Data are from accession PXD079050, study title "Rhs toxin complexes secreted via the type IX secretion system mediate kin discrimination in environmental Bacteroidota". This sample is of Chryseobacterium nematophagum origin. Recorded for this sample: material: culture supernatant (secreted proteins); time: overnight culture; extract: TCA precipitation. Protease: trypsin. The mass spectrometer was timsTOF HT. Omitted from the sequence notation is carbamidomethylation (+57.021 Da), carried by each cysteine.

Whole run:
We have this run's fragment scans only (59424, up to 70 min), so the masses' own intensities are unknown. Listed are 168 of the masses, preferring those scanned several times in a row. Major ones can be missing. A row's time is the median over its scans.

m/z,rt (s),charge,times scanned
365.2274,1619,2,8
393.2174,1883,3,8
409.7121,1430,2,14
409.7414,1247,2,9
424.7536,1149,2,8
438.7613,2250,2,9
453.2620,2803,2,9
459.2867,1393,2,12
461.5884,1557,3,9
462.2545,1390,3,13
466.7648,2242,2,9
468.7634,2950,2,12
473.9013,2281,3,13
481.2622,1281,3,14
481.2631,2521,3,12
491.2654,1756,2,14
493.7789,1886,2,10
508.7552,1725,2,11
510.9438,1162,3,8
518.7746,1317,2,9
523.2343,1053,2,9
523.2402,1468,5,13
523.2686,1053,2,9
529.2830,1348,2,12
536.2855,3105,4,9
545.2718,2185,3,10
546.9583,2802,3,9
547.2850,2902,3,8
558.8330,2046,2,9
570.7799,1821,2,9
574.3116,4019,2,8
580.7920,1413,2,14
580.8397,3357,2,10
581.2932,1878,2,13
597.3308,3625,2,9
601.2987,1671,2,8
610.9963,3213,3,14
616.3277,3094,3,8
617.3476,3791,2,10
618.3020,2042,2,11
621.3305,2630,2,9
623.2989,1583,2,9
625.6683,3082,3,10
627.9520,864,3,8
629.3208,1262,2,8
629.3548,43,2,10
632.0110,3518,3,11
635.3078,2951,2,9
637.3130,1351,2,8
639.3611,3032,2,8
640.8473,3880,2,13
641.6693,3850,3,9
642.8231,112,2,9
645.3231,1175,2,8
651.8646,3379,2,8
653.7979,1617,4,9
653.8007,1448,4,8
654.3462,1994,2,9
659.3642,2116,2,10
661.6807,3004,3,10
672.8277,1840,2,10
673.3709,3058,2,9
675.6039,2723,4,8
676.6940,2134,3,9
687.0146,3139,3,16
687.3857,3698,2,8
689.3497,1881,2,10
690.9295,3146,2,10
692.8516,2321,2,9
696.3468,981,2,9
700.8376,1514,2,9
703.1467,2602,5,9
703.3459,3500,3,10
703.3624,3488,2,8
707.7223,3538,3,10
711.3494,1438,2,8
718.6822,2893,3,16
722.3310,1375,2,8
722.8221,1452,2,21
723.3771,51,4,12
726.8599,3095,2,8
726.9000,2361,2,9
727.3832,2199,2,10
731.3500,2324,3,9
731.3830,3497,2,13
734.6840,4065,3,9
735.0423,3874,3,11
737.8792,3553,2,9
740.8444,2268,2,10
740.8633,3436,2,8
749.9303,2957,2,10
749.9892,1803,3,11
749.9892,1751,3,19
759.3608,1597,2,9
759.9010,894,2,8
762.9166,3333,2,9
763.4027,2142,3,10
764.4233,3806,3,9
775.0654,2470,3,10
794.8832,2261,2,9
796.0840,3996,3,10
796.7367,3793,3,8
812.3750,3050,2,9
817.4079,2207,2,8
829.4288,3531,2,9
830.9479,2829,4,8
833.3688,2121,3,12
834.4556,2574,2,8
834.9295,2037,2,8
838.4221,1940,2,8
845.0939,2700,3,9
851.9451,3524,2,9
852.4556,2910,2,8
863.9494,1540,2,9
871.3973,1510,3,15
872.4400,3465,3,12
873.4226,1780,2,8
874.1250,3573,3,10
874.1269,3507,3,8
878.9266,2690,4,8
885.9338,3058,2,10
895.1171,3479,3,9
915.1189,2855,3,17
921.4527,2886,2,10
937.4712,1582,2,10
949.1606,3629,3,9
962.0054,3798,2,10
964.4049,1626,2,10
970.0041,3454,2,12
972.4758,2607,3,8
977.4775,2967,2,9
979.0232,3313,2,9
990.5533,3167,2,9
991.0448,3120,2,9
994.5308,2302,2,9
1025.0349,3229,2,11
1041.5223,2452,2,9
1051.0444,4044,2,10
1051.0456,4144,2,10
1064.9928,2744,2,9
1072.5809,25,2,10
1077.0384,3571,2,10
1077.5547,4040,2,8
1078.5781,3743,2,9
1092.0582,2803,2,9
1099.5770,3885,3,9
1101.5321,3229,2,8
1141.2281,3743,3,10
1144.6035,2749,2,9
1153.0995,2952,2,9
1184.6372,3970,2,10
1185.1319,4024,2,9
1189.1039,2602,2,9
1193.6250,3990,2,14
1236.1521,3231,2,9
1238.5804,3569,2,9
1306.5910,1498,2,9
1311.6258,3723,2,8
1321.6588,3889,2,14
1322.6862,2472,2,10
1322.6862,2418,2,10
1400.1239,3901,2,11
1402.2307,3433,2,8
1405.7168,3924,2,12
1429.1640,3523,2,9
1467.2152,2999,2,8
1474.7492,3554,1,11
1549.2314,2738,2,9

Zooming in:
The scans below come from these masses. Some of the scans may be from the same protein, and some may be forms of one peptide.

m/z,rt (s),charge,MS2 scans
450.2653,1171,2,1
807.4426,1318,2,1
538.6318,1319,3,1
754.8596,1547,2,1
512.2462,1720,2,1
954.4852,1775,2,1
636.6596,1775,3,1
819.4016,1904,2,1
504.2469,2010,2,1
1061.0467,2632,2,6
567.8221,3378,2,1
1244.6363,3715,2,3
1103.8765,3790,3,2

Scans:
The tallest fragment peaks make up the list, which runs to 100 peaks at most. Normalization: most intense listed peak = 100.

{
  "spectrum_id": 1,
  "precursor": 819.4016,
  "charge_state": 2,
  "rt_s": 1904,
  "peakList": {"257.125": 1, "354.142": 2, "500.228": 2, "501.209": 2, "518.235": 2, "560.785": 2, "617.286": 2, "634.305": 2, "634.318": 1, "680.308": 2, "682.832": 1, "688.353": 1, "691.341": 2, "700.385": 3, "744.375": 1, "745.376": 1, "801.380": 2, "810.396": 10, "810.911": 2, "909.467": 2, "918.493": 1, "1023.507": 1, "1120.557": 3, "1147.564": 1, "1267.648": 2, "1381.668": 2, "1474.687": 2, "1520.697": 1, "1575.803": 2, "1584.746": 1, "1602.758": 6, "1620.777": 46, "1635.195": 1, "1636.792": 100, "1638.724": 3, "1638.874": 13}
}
Peaks accounted for: {"y5+": 634.305, "y7+ +FK": 909.467, "y8+ +N": 1023.507, "y9+ +P": 1120.557, "y9++": 560.785, "y10+ +F": 1267.648, "y10++": 634.318, "y11+ +N": 1381.668, "y11++": 691.341, "b2+ +QQ": 257.125, "b4+ +NF": 518.235, "y5-NH3+": 617.286, "y6-H2O+": 744.375, "y6-NH3+": 745.376, "y11-NH3++": 682.832, "b3-NH3+": 354.142, "b4-H2O+": 500.228, "b4-NH3+": 501.209, "precursor-H2O++": 810.396}
Likeliest peptide: QQNFPNFKQEETK
Posterior probability: 0.99

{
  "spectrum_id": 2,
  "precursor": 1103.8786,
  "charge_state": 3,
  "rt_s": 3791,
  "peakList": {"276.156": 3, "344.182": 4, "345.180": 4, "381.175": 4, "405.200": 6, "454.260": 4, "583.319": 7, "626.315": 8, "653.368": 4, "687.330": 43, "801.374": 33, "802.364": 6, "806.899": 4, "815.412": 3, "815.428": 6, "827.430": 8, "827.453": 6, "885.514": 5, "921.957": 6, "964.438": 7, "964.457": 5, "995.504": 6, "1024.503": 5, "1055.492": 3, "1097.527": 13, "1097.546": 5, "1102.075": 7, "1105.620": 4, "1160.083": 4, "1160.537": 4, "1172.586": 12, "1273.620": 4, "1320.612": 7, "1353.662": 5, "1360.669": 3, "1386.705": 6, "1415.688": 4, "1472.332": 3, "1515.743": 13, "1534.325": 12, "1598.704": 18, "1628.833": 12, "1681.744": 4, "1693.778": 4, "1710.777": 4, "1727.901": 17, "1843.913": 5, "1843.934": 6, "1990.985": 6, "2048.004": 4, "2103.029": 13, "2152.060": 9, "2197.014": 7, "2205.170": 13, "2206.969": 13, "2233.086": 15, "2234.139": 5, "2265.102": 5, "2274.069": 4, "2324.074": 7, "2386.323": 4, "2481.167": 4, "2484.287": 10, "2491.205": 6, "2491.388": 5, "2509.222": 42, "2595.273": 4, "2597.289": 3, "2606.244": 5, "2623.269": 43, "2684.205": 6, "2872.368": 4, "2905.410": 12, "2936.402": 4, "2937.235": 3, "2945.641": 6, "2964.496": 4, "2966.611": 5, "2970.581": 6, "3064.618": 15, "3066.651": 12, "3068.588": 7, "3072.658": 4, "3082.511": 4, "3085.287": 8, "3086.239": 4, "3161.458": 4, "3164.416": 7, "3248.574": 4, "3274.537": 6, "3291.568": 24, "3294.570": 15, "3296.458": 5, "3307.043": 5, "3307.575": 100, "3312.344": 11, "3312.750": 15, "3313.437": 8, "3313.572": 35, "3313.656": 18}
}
Peaks accounted for: {"y2+ +EK": 276.156, "y3+ +E": 405.200, "y6+ +PNA": 687.330, "y7+ +N": 801.374, "y8+ +Y": 964.438, "y11+ +NEL": 1320.612, "b12+": 1160.537, "b13+ +L": 1273.620, "b14+ +I": 1386.705, "b15+ +E": 1515.743, "b16+ +L": 1628.833, "b17+ +V": 1727.901, "b19++ +DF": 995.504, "b21+ +NE": 2233.086, "b23+ +LY": 2509.222, "b24+ +N": 2623.269, "b25++ +P": 1360.669, "b27+ +NA": 2905.410, "y26-H2O++": 1415.688, "b23-H2O+": 2491.205, "b24-NH3+": 2606.244, "a24+": 2595.273}
Likeliest peptide: TGFRPGDAADTALIELVDFNELYNPNAEEK
Posterior probability: 0.99

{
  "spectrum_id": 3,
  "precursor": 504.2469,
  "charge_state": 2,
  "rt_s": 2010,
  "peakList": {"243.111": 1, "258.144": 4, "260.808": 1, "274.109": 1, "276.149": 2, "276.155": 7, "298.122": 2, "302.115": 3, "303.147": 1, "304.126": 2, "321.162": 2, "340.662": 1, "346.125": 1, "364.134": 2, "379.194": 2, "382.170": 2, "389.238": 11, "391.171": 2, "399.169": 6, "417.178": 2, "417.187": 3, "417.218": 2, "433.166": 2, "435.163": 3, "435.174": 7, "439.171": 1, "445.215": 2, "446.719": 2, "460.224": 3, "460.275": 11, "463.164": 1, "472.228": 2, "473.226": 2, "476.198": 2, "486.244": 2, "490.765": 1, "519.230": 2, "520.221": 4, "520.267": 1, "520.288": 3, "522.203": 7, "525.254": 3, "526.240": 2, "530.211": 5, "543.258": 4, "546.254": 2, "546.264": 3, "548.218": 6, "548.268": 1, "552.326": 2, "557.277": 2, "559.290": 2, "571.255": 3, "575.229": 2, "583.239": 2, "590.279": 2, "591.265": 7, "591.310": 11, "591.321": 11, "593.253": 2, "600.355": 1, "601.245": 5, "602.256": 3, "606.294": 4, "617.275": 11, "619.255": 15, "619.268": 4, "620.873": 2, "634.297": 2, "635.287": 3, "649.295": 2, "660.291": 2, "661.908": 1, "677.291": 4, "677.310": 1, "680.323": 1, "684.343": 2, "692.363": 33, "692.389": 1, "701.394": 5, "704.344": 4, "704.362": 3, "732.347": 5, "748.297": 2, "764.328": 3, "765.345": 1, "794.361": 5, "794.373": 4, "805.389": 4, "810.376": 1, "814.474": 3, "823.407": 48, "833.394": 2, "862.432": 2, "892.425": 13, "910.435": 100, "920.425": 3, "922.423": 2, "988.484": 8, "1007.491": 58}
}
Peaks accounted for: {"y2+ +EK": 276.155, "y3+ +L": 389.238, "y4+ +A": 460.275, "y5+ +M": 591.321, "y6+ +T": 692.363, "y7+ +M": 823.407, "y8+ +S": 910.435, "b4+": 417.178, "b5+ +M": 548.218, "b6+ +A": 619.255, "b7+ +L": 732.347, "y2-H2O+": 258.144, "y7-H2O+": 805.389, "y8-H2O+": 892.425, "y8-H2O++": 446.719, "b3-H2O+": 298.122, "b4-H2O+": 399.169, "b5-H2O+": 530.211, "b6-H2O+": 601.245, "a5+": 520.221, "a6+": 591.265, "a7+": 704.344, "precursor+": 1007.491, "internal MTM-H2O": 346.125, "internal MTM": 364.134, "internal TMAL": 417.218, "internal MTMA": 435.174}
Likeliest peptide: PSMTMALEK
Posterior probability: 0.99

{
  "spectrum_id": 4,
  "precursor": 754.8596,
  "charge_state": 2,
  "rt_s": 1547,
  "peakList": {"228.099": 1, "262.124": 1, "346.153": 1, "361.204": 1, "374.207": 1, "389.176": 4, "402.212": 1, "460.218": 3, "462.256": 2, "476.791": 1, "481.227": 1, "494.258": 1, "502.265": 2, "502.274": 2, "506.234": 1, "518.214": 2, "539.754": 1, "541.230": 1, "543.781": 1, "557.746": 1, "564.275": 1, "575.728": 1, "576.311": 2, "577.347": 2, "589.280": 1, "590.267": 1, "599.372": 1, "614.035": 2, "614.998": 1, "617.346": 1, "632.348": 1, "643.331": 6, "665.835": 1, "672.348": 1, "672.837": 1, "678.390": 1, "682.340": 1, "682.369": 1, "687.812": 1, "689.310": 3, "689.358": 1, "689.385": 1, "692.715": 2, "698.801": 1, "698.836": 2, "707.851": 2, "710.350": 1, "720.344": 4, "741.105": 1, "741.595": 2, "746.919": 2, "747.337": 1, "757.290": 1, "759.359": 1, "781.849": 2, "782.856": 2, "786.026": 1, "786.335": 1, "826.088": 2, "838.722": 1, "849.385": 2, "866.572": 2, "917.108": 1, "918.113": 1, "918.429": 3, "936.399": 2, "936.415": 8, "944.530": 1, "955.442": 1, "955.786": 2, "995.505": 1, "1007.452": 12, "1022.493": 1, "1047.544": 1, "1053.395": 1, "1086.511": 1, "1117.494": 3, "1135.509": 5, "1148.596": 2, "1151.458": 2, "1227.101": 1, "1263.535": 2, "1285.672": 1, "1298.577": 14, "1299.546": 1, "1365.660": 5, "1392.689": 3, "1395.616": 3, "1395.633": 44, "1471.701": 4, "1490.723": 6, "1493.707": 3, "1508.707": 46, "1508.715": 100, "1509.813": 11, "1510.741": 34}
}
Peaks accounted for: {"y3+ +DVK": 361.204, "y4+ +T": 462.256, "y6+ +EE": 720.344, "y7+ +E": 849.385, "y8+ +S": 936.415, "y9+ +A": 1007.452, "y10+ +Q": 1135.509, "y11+ +Y": 1298.577, "y12+ +P": 1395.633, "b3+ +IPY": 374.207, "b4+ +Q": 502.265, "b8+": 918.429, "b11+ +ETD": 1263.535, "y10-H2O+": 1117.494, "y12-H2O++": 689.310, "precursor+": 1508.715, "internal PYQA": 460.218}
Likeliest peptide: IPYQASEEETDVK
Posterior probability: 0.99

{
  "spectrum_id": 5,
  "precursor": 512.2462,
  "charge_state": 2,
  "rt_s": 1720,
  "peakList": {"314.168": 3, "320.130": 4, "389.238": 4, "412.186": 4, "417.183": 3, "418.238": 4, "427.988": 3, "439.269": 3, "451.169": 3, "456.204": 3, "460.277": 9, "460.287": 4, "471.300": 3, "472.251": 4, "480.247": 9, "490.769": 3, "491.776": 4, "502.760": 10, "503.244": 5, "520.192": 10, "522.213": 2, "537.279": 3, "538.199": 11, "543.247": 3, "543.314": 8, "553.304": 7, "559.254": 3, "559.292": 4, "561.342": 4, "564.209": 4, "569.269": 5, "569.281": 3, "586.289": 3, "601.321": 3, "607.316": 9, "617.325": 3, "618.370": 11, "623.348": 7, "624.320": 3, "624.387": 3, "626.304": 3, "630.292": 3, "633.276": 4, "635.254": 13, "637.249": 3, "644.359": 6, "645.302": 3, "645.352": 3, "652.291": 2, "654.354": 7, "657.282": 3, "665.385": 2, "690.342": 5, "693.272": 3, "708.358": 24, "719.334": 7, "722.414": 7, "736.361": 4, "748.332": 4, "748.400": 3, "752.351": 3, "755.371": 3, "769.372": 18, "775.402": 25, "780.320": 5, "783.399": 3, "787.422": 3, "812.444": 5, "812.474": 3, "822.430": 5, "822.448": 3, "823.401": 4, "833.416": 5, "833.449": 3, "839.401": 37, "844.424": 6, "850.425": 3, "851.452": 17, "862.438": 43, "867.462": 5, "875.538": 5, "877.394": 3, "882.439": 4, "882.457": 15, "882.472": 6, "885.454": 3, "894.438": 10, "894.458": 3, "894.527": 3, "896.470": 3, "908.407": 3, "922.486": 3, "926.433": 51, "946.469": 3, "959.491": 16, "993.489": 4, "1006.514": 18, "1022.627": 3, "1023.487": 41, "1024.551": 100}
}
Against scan 3, the neutral mass is about 16.00 Da heavier. Recurring here: scan 3's b4+, y3+ and y4+. Moved by the same mass: scan 3's b5+ to 564.209, b6+ to 635.254, b7+ to 748.332, y5+ to 607.316, y6+ to 708.358.
Peaks accounted for: {"y3+ +LEK": 389.238, "y4+ +A": 460.277, "y5+ +M[+15.9949]": 607.316, "y6+ +T": 708.358, "y7+ +M": 839.401, "y8+ +S": 926.433, "b4+": 417.183, "b5+ +M[+15.9949]": 564.209, "b6+ +A": 635.254, "b7+ +L": 748.332, "b8+ +E": 877.394, "y5-CH4SO+": 543.314, "y6-CH4SO+": 644.359, "y6-H2O+": 690.342, "y7-CH4SO+": 775.402, "y8-CH4SO+": 862.438, "y8-H2O+": 908.407, "precursor-CH4SO++": 480.247, "precursor-H2O++": 503.244, "precursor+": 1023.487, "internal SMT": 320.130, "internal MTM[+15.9949]A": 451.169}
Likeliest peptide: PSMTM[+15.9949]ALEK
Posterior probability: 0.99

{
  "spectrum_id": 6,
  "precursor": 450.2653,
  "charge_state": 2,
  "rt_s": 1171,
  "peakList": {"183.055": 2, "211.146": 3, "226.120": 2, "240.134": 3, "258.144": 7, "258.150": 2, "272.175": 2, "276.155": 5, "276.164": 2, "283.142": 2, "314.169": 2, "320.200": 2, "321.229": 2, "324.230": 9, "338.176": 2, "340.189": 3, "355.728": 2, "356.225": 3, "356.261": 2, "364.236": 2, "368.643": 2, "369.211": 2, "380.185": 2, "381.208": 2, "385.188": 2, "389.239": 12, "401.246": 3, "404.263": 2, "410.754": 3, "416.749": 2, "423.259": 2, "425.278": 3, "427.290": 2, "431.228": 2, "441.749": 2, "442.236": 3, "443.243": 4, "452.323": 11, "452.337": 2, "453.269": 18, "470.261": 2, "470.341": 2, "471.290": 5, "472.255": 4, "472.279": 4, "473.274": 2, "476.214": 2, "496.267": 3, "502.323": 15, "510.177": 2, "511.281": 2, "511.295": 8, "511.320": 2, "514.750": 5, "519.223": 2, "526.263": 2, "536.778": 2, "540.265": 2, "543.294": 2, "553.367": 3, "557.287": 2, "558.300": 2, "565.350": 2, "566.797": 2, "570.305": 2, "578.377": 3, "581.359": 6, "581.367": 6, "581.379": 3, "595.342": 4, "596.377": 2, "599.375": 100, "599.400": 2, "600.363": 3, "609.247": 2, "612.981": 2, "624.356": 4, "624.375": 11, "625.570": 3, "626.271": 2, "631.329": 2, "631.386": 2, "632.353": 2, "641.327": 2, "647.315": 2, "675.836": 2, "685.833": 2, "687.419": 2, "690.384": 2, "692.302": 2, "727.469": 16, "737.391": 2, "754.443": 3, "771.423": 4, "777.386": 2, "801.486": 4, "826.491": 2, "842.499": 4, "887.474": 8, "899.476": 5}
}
Peaks accounted for: {"y2+ +EK": 276.155, "y3+ +I": 389.239, "y4+ +L": 502.323, "y7+ +PDK": 842.499, "b5+": 511.281, "b6+ +I": 624.375, "y2-H2O+": 258.144, "a6+": 596.377, "precursor-NH3++": 441.749}
Likeliest peptide: GPDKLIEK
Posterior probability: 0.80
Alternative assignments: GDPKLIEK - 0.05
Two adjacent residues could be the other way round.

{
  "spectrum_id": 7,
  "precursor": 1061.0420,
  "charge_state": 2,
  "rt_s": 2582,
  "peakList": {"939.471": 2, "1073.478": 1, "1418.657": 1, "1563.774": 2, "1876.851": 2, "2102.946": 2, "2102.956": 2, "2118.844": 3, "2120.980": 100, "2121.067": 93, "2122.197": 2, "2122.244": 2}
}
Peaks accounted for: {"y14+": 1563.774, "precursor+": 2121.067}
Likeliest peptide: IELMAPTKETPSMTMALEK
Posterior probability: 0.60

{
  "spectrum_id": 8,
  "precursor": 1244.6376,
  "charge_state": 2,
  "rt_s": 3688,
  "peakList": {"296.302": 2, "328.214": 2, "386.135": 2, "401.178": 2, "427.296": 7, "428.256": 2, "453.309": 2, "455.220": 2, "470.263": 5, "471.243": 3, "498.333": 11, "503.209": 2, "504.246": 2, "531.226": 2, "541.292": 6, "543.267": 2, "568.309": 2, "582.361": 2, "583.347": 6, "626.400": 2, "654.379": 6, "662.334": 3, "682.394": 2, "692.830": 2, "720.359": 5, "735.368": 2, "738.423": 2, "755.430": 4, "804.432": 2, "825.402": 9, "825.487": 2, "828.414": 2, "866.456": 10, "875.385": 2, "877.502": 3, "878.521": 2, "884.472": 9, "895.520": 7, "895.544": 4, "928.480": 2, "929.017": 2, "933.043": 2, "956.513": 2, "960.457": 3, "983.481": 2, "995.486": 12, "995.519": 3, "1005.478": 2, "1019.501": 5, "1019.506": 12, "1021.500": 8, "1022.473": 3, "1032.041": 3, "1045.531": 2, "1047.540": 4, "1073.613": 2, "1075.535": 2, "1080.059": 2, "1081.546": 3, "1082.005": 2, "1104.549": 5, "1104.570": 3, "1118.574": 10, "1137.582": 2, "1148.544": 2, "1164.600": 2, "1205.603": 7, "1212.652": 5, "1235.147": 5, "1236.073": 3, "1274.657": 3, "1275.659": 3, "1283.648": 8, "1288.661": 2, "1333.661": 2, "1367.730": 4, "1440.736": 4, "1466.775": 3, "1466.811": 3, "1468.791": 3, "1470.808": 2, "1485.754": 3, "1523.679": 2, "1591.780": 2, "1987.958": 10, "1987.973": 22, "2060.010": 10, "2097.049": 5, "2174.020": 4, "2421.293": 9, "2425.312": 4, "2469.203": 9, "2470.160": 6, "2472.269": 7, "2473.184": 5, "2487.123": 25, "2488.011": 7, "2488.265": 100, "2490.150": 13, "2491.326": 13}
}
Peaks accounted for: {"y6+": 662.334, "y7+ +Y": 825.402, "y11+": 1283.648, "b4+": 470.263, "b5+ +I": 583.347, "b6+ +A": 654.379, "b7+ +T": 755.430, "b8+ +E": 884.472, "b9+ +Y": 1047.540, "b10+ +G": 1104.549, "b11+ +T": 1205.603, "b8-H2O+": 866.456}
Likeliest peptide: DLLQIATEYGTPVYVYDAESIK
Posterior probability: 0.90
Likely also present: TLIVAPQTAGCVGVVPM[+15.9949]QCLQVK (2+), giving b9+ 895.520, y8+ 1019.501, y9+ 1118.574, y11+ 1274.657, b14+ 1367.730, b15+ 1466.811, y18+ 1987.973

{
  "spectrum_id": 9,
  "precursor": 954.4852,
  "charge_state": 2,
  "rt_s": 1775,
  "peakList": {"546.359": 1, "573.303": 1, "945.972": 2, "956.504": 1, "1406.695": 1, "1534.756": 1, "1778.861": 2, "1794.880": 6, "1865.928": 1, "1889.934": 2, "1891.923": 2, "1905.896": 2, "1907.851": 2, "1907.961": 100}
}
Compared with scan 4, the neutral mass is about 399.25 Da heavier. Moved by the same mass: scan 4's y9+ to 1406.695 (y13+ here), y10+ to 1534.756 (y14+ here), y12+ to 1794.880 (y16+ here).
Peaks accounted for: {"y5+": 546.359, "y13+": 1406.695, "y14+ +Q": 1534.756, "y16+ +PY": 1794.880, "b5+": 573.303, "precursor-NH3++": 945.972, "precursor+": 1907.961}
Likeliest peptide: IPYQASEEETDVKTLGK
Posterior probability: 0.90

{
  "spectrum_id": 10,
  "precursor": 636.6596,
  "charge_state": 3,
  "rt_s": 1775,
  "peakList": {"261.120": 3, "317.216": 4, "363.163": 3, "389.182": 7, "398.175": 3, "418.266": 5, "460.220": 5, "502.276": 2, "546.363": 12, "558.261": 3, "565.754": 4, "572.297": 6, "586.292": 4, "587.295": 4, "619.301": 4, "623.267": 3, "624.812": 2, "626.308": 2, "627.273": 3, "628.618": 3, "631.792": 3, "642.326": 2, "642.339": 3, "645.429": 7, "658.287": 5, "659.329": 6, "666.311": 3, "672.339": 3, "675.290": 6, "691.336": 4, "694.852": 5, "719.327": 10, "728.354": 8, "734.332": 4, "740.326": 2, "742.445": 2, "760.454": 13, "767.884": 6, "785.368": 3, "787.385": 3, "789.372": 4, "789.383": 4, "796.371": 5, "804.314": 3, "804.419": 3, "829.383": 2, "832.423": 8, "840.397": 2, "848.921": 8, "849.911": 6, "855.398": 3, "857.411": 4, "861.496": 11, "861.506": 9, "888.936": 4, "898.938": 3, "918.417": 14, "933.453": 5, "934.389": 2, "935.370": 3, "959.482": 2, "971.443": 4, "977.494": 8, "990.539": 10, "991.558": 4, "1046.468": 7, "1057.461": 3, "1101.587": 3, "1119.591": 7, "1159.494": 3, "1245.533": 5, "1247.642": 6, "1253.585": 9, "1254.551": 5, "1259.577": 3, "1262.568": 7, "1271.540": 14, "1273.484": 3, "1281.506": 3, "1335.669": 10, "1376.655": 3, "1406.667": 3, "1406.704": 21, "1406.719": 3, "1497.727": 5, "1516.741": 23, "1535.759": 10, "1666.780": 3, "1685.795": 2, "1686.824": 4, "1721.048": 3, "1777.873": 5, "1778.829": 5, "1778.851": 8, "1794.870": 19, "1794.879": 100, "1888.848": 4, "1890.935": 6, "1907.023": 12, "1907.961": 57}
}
Same neutral mass as scan 9, in a different charge state and at about the same time. The peaks in common include scan 9's y5+, y13+ and y16+.
Peaks accounted for: {"y3+ +LGK": 317.216, "y4+ +T": 418.266, "y5+ +K": 546.363, "y6+ +V": 645.429, "y7+ +D": 760.454, "y8+ +T": 861.506, "y9+ +E": 990.539, "y10+ +E": 1119.591, "y11++ +E": 624.812, "y12+ +S": 1335.669, "y13+ +A": 1406.704, "y14++ +Q": 767.884, "y16+ +PY": 1794.879, "b7+": 789.383, "b8+ +E": 918.417, "b14++": 796.371, "y7-H2O+": 742.445, "y10-H2O+": 1101.587, "y12-H2O++": 659.329, "y13-H2O++": 694.852, "y14-H2O+": 1516.741, "y15-H2O++": 840.397, "y16-NH3+": 1777.873, "y16-H2O++": 888.936, "b6-H2O+": 642.326, "b11-H2O+": 1245.533, "b14-H2O++": 787.385, "b15-H2O+": 1686.824, "precursor+": 1907.961, "internal PYQ": 389.182, "internal PYQA": 460.220}
Likeliest peptide: IPYQASEEETDVKTLGK
Posterior probability: 0.99

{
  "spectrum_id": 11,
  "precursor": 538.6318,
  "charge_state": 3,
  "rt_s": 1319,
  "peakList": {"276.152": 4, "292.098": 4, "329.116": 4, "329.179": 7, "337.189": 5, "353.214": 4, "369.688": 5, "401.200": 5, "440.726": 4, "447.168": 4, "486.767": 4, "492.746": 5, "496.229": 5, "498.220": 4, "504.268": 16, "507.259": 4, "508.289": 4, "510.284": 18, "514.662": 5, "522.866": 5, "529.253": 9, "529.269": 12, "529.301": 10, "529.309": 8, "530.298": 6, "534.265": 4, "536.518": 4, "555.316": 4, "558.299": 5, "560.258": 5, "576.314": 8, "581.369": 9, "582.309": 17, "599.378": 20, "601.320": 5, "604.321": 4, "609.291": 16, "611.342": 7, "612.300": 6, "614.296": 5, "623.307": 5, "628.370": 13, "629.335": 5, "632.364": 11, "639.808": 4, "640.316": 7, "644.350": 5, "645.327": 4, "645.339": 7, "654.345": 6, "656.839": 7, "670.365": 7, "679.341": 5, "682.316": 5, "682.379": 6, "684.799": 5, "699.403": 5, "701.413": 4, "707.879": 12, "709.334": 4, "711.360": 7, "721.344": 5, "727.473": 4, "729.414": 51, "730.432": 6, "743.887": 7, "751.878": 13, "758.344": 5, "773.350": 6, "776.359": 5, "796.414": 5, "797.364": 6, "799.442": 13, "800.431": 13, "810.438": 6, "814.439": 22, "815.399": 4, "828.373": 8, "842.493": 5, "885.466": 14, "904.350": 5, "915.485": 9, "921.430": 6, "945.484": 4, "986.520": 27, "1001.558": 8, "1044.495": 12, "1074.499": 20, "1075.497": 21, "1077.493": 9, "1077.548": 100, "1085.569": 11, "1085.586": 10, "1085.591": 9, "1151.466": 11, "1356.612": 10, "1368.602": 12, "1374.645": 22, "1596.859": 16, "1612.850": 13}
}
Peaks accounted for: {"y2+ +EK": 276.152, "y4+ +VE": 504.268, "y5+ +K": 632.364, "y6+ +P": 729.414, "y8+ +DA": 915.485, "y9+ +A": 986.520, "y10+ +V": 1085.586, "y13++ +ETV": 707.879, "b3+ +KAE": 329.179, "b5+ +TV": 529.301, "b6+ +V": 628.370, "b7+ +A": 699.403, "b8+ +D": 814.439, "b9+ +A": 885.466, "b6-NH3+": 611.342, "b7-NH3+": 682.379, "b8-H2O+": 796.414}
Likeliest peptide: KAETVVADAPKVEEK
Posterior probability: 0.99

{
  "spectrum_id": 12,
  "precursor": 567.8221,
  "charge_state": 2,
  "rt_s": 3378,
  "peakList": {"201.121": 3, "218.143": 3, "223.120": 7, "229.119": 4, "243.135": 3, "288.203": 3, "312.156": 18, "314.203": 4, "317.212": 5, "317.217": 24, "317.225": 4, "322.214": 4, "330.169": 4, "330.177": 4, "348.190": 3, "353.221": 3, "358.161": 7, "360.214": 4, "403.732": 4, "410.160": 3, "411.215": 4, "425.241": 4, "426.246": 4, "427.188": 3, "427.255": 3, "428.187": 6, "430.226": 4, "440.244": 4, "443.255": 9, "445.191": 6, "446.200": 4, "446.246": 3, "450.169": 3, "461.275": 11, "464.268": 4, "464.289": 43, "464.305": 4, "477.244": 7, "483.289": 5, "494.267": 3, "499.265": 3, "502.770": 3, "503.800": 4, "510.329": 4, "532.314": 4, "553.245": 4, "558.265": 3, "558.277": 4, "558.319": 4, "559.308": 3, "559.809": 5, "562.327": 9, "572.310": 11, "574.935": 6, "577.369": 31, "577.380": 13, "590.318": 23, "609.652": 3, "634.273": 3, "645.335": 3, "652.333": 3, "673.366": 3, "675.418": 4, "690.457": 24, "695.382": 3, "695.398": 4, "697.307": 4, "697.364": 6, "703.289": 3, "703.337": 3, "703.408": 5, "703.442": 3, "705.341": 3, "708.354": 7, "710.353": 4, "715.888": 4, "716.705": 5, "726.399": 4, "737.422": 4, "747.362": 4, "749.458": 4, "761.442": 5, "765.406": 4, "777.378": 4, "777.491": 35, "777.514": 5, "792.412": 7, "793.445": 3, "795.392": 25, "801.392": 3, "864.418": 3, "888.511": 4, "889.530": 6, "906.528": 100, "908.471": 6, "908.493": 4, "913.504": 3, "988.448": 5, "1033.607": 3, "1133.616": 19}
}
Peaks accounted for: {"y3+ +GIK": 317.217, "y7+": 793.445, "b2+ +Q[+0.9840]I": 243.135, "b4+ +VT": 443.255, "b5+ +F": 590.318, "b6+ +L": 703.408, "b4-H2O+": 425.241, "b5-H2O+": 572.310, "b7-NH3+": 801.392, "a3+": 314.203, "a5+": 562.327, "precursor-NH3++": 559.308}
Likeliest peptide: Q[+0.9840]IVTFLDGIK
Posterior probability: 0.30

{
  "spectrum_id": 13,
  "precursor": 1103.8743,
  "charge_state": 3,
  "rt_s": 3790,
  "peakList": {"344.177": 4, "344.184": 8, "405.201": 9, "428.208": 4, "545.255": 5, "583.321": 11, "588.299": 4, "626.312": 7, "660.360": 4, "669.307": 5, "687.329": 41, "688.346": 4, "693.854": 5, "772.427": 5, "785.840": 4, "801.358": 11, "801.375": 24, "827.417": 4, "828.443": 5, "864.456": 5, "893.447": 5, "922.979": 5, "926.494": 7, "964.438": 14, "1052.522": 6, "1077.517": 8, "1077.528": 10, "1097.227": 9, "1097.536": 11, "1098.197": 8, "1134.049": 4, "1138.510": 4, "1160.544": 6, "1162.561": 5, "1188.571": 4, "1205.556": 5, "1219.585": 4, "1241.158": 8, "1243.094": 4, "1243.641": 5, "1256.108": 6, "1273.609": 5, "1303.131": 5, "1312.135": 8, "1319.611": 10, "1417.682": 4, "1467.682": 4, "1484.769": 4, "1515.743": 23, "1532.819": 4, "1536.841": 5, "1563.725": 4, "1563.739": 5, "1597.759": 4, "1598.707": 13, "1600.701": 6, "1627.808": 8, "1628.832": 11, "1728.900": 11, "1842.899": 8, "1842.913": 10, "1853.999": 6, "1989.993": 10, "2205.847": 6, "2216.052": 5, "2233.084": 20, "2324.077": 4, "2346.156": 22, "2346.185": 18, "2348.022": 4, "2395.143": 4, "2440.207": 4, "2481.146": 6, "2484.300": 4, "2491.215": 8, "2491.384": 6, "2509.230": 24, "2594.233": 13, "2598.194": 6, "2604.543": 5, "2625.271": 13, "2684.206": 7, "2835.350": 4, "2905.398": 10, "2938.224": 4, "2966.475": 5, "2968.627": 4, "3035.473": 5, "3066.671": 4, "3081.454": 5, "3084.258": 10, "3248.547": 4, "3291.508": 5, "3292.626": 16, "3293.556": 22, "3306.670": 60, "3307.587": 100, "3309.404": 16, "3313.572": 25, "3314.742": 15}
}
The same precursor as scan 2 and at about the same time. Shared peaks include that scan's b16+, b21+, b23+, b27+, y3+, y6+, y7+ and y8+.
Peaks accounted for: {"y3+ +EEK": 405.201, "y6+ +PNA": 687.329, "y7+ +N": 801.375, "y8+ +Y": 964.438, "y9+ +L": 1077.517, "y12+ +FNE": 1467.682, "b11++": 545.255, "b12+ +A": 1160.544, "b13+ +L": 1273.609, "b14++ +I": 693.854, "b15+ +E": 1515.743, "b16+ +L": 1628.832, "b17++ +V": 864.456, "b18+ +D": 1842.913, "b19+ +F": 1989.993, "b20++ +N": 1052.522, "b21+ +E": 2233.084, "b22+ +L": 2346.156, "b23+ +Y": 2509.230, "b24++ +N": 1312.135, "b26++ +PN": 1417.682, "b27+ +A": 2905.398, "y10-H2O+": 1188.571, "b9-H2O++": 428.208, "b21-NH3+": 2216.052, "b23-H2O+": 2491.215, "b24-H2O++": 1303.131, "precursor-NH3+++": 1098.197}
Likeliest peptide: TGFRPGDAADTALIELVDFNELYNPNAEEK
Posterior probability: 0.99

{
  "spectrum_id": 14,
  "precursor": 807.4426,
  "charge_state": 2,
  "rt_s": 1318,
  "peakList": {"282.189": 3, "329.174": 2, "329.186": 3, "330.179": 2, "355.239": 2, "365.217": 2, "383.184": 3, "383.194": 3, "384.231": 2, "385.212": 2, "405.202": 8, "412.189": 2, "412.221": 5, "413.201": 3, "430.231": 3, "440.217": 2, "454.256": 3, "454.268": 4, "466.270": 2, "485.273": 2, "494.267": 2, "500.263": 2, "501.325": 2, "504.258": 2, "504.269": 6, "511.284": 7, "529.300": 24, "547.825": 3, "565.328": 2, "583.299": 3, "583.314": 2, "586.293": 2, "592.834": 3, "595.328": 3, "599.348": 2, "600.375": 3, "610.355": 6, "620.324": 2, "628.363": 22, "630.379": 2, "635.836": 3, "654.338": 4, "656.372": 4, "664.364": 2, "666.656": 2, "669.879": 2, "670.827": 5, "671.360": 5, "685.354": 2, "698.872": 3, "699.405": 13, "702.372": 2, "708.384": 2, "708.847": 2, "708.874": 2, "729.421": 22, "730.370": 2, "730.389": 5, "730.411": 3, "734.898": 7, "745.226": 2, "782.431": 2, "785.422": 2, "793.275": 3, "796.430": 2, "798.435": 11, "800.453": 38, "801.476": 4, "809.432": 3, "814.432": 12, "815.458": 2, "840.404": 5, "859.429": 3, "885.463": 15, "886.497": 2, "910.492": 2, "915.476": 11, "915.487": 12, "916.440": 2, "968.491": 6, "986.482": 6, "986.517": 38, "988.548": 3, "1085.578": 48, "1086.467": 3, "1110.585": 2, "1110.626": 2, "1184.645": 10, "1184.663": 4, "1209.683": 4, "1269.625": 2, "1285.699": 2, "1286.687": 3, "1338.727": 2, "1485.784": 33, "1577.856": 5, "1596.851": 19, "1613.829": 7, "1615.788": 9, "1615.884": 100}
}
The same neutral mass as scan 11, in a different charge state and at about the same time. Recurring here: that scan's b7+, b8+, b9+, y4+, y6+, y8+, y9+ and y10+.
Peaks accounted for: {"y3+ +EEK": 405.202, "y4+ +V": 504.269, "y6+ +PK": 729.421, "y7+ +A": 800.453, "y8+ +D": 915.476, "y9+ +A": 986.517, "y10+ +V": 1085.578, "y11+ +V": 1184.645, "y11++": 592.834, "y12+ +T": 1285.699, "y14+ +AE": 1485.784, "b3+ +KAE": 329.186, "b4+ +T": 430.231, "b5+ +V": 529.300, "b6+ +V": 628.363, "b7+ +A": 699.405, "b8+ +D": 814.432, "b9+ +A": 885.463, "b11+ +PK": 1110.626, "b12+ +V": 1209.683, "b13+ +E": 1338.727, "b13++": 669.879, "y7-H2O+": 782.431, "y9-H2O+": 968.491, "y13-H2O++": 698.872, "b4-H2O+": 412.221, "b4-NH3+": 413.201, "b5-H2O+": 511.284, "b6-H2O+": 610.355, "b8-H2O+": 796.430, "a6+": 600.375, "precursor-H2O++": 798.435, "internal VVAD": 385.212, "internal PKVE": 454.268, "internal PKVEE": 583.314}
Likeliest peptide: KAETVVADAPKVEEK
Posterior probability: 0.99

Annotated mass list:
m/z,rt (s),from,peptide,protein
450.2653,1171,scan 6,GPDKLIEK (uncertain),"Type VI secretion system contractile sheath protein TssC (A0A3M7THN0), if the peptide is right"
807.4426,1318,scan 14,KAETVVADAPKVEEK,rplQ
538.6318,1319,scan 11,KAETVVADAPKVEEK,rplQ
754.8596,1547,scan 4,IPYQASEEETDVK,lysA
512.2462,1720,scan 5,PSMTM[+15.9949]ALEK,Uroporphyrinogen-III synthase (A0A3M7TLA0)
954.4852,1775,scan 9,IPYQASEEETDVKTLGK,lysA
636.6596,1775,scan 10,IPYQASEEETDVKTLGK,lysA
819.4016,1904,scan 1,QQNFPNFKQEETK,Uroporphyrinogen-III synthase (A0A3M7TLA0)
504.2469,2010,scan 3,PSMTMALEK,Uroporphyrinogen-III synthase (A0A3M7TLA0)
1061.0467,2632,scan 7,IELMAPTKETPSMTMALEK (uncertain),"Uroporphyrinogen-III synthase (A0A3M7TLA0), if the peptide is right"
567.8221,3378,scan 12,Q[+0.9840]IVTFLDGIK (only a guess),"Type VI secretion system contractile sheath protein TssC (A0A3M7THN0), if the peptide is right"
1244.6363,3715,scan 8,DLLQIATEYGTPVYVYDAESIK,lysA
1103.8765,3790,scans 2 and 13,TGFRPGDAADTALIELVDFNELYNPNAEEK,rplQ

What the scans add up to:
- Scans 1, 3 and 5: 2 peptides of Uroporphyrinogen-III synthase (D1631_02310, A0A3M7TLA0). These scans cover residues 190-202 and 231-239 of its 246 residues. Scan 7 may belong here too.
- Scans 2, 11, 13 and 14: 2 peptides of Large ribosomal subunit protein bL17 (rplQ, A0A3M7TBT7). These scans cover residues 100-129 and 143-157 of its 172 residues.
- Scans 4, 8, 9 and 10: 3 peptides of Diaminopimelate decarboxylase (lysA, A0A3M7TKQ9). These scans cover residues 6-27 and 221-237 of its 400 residues.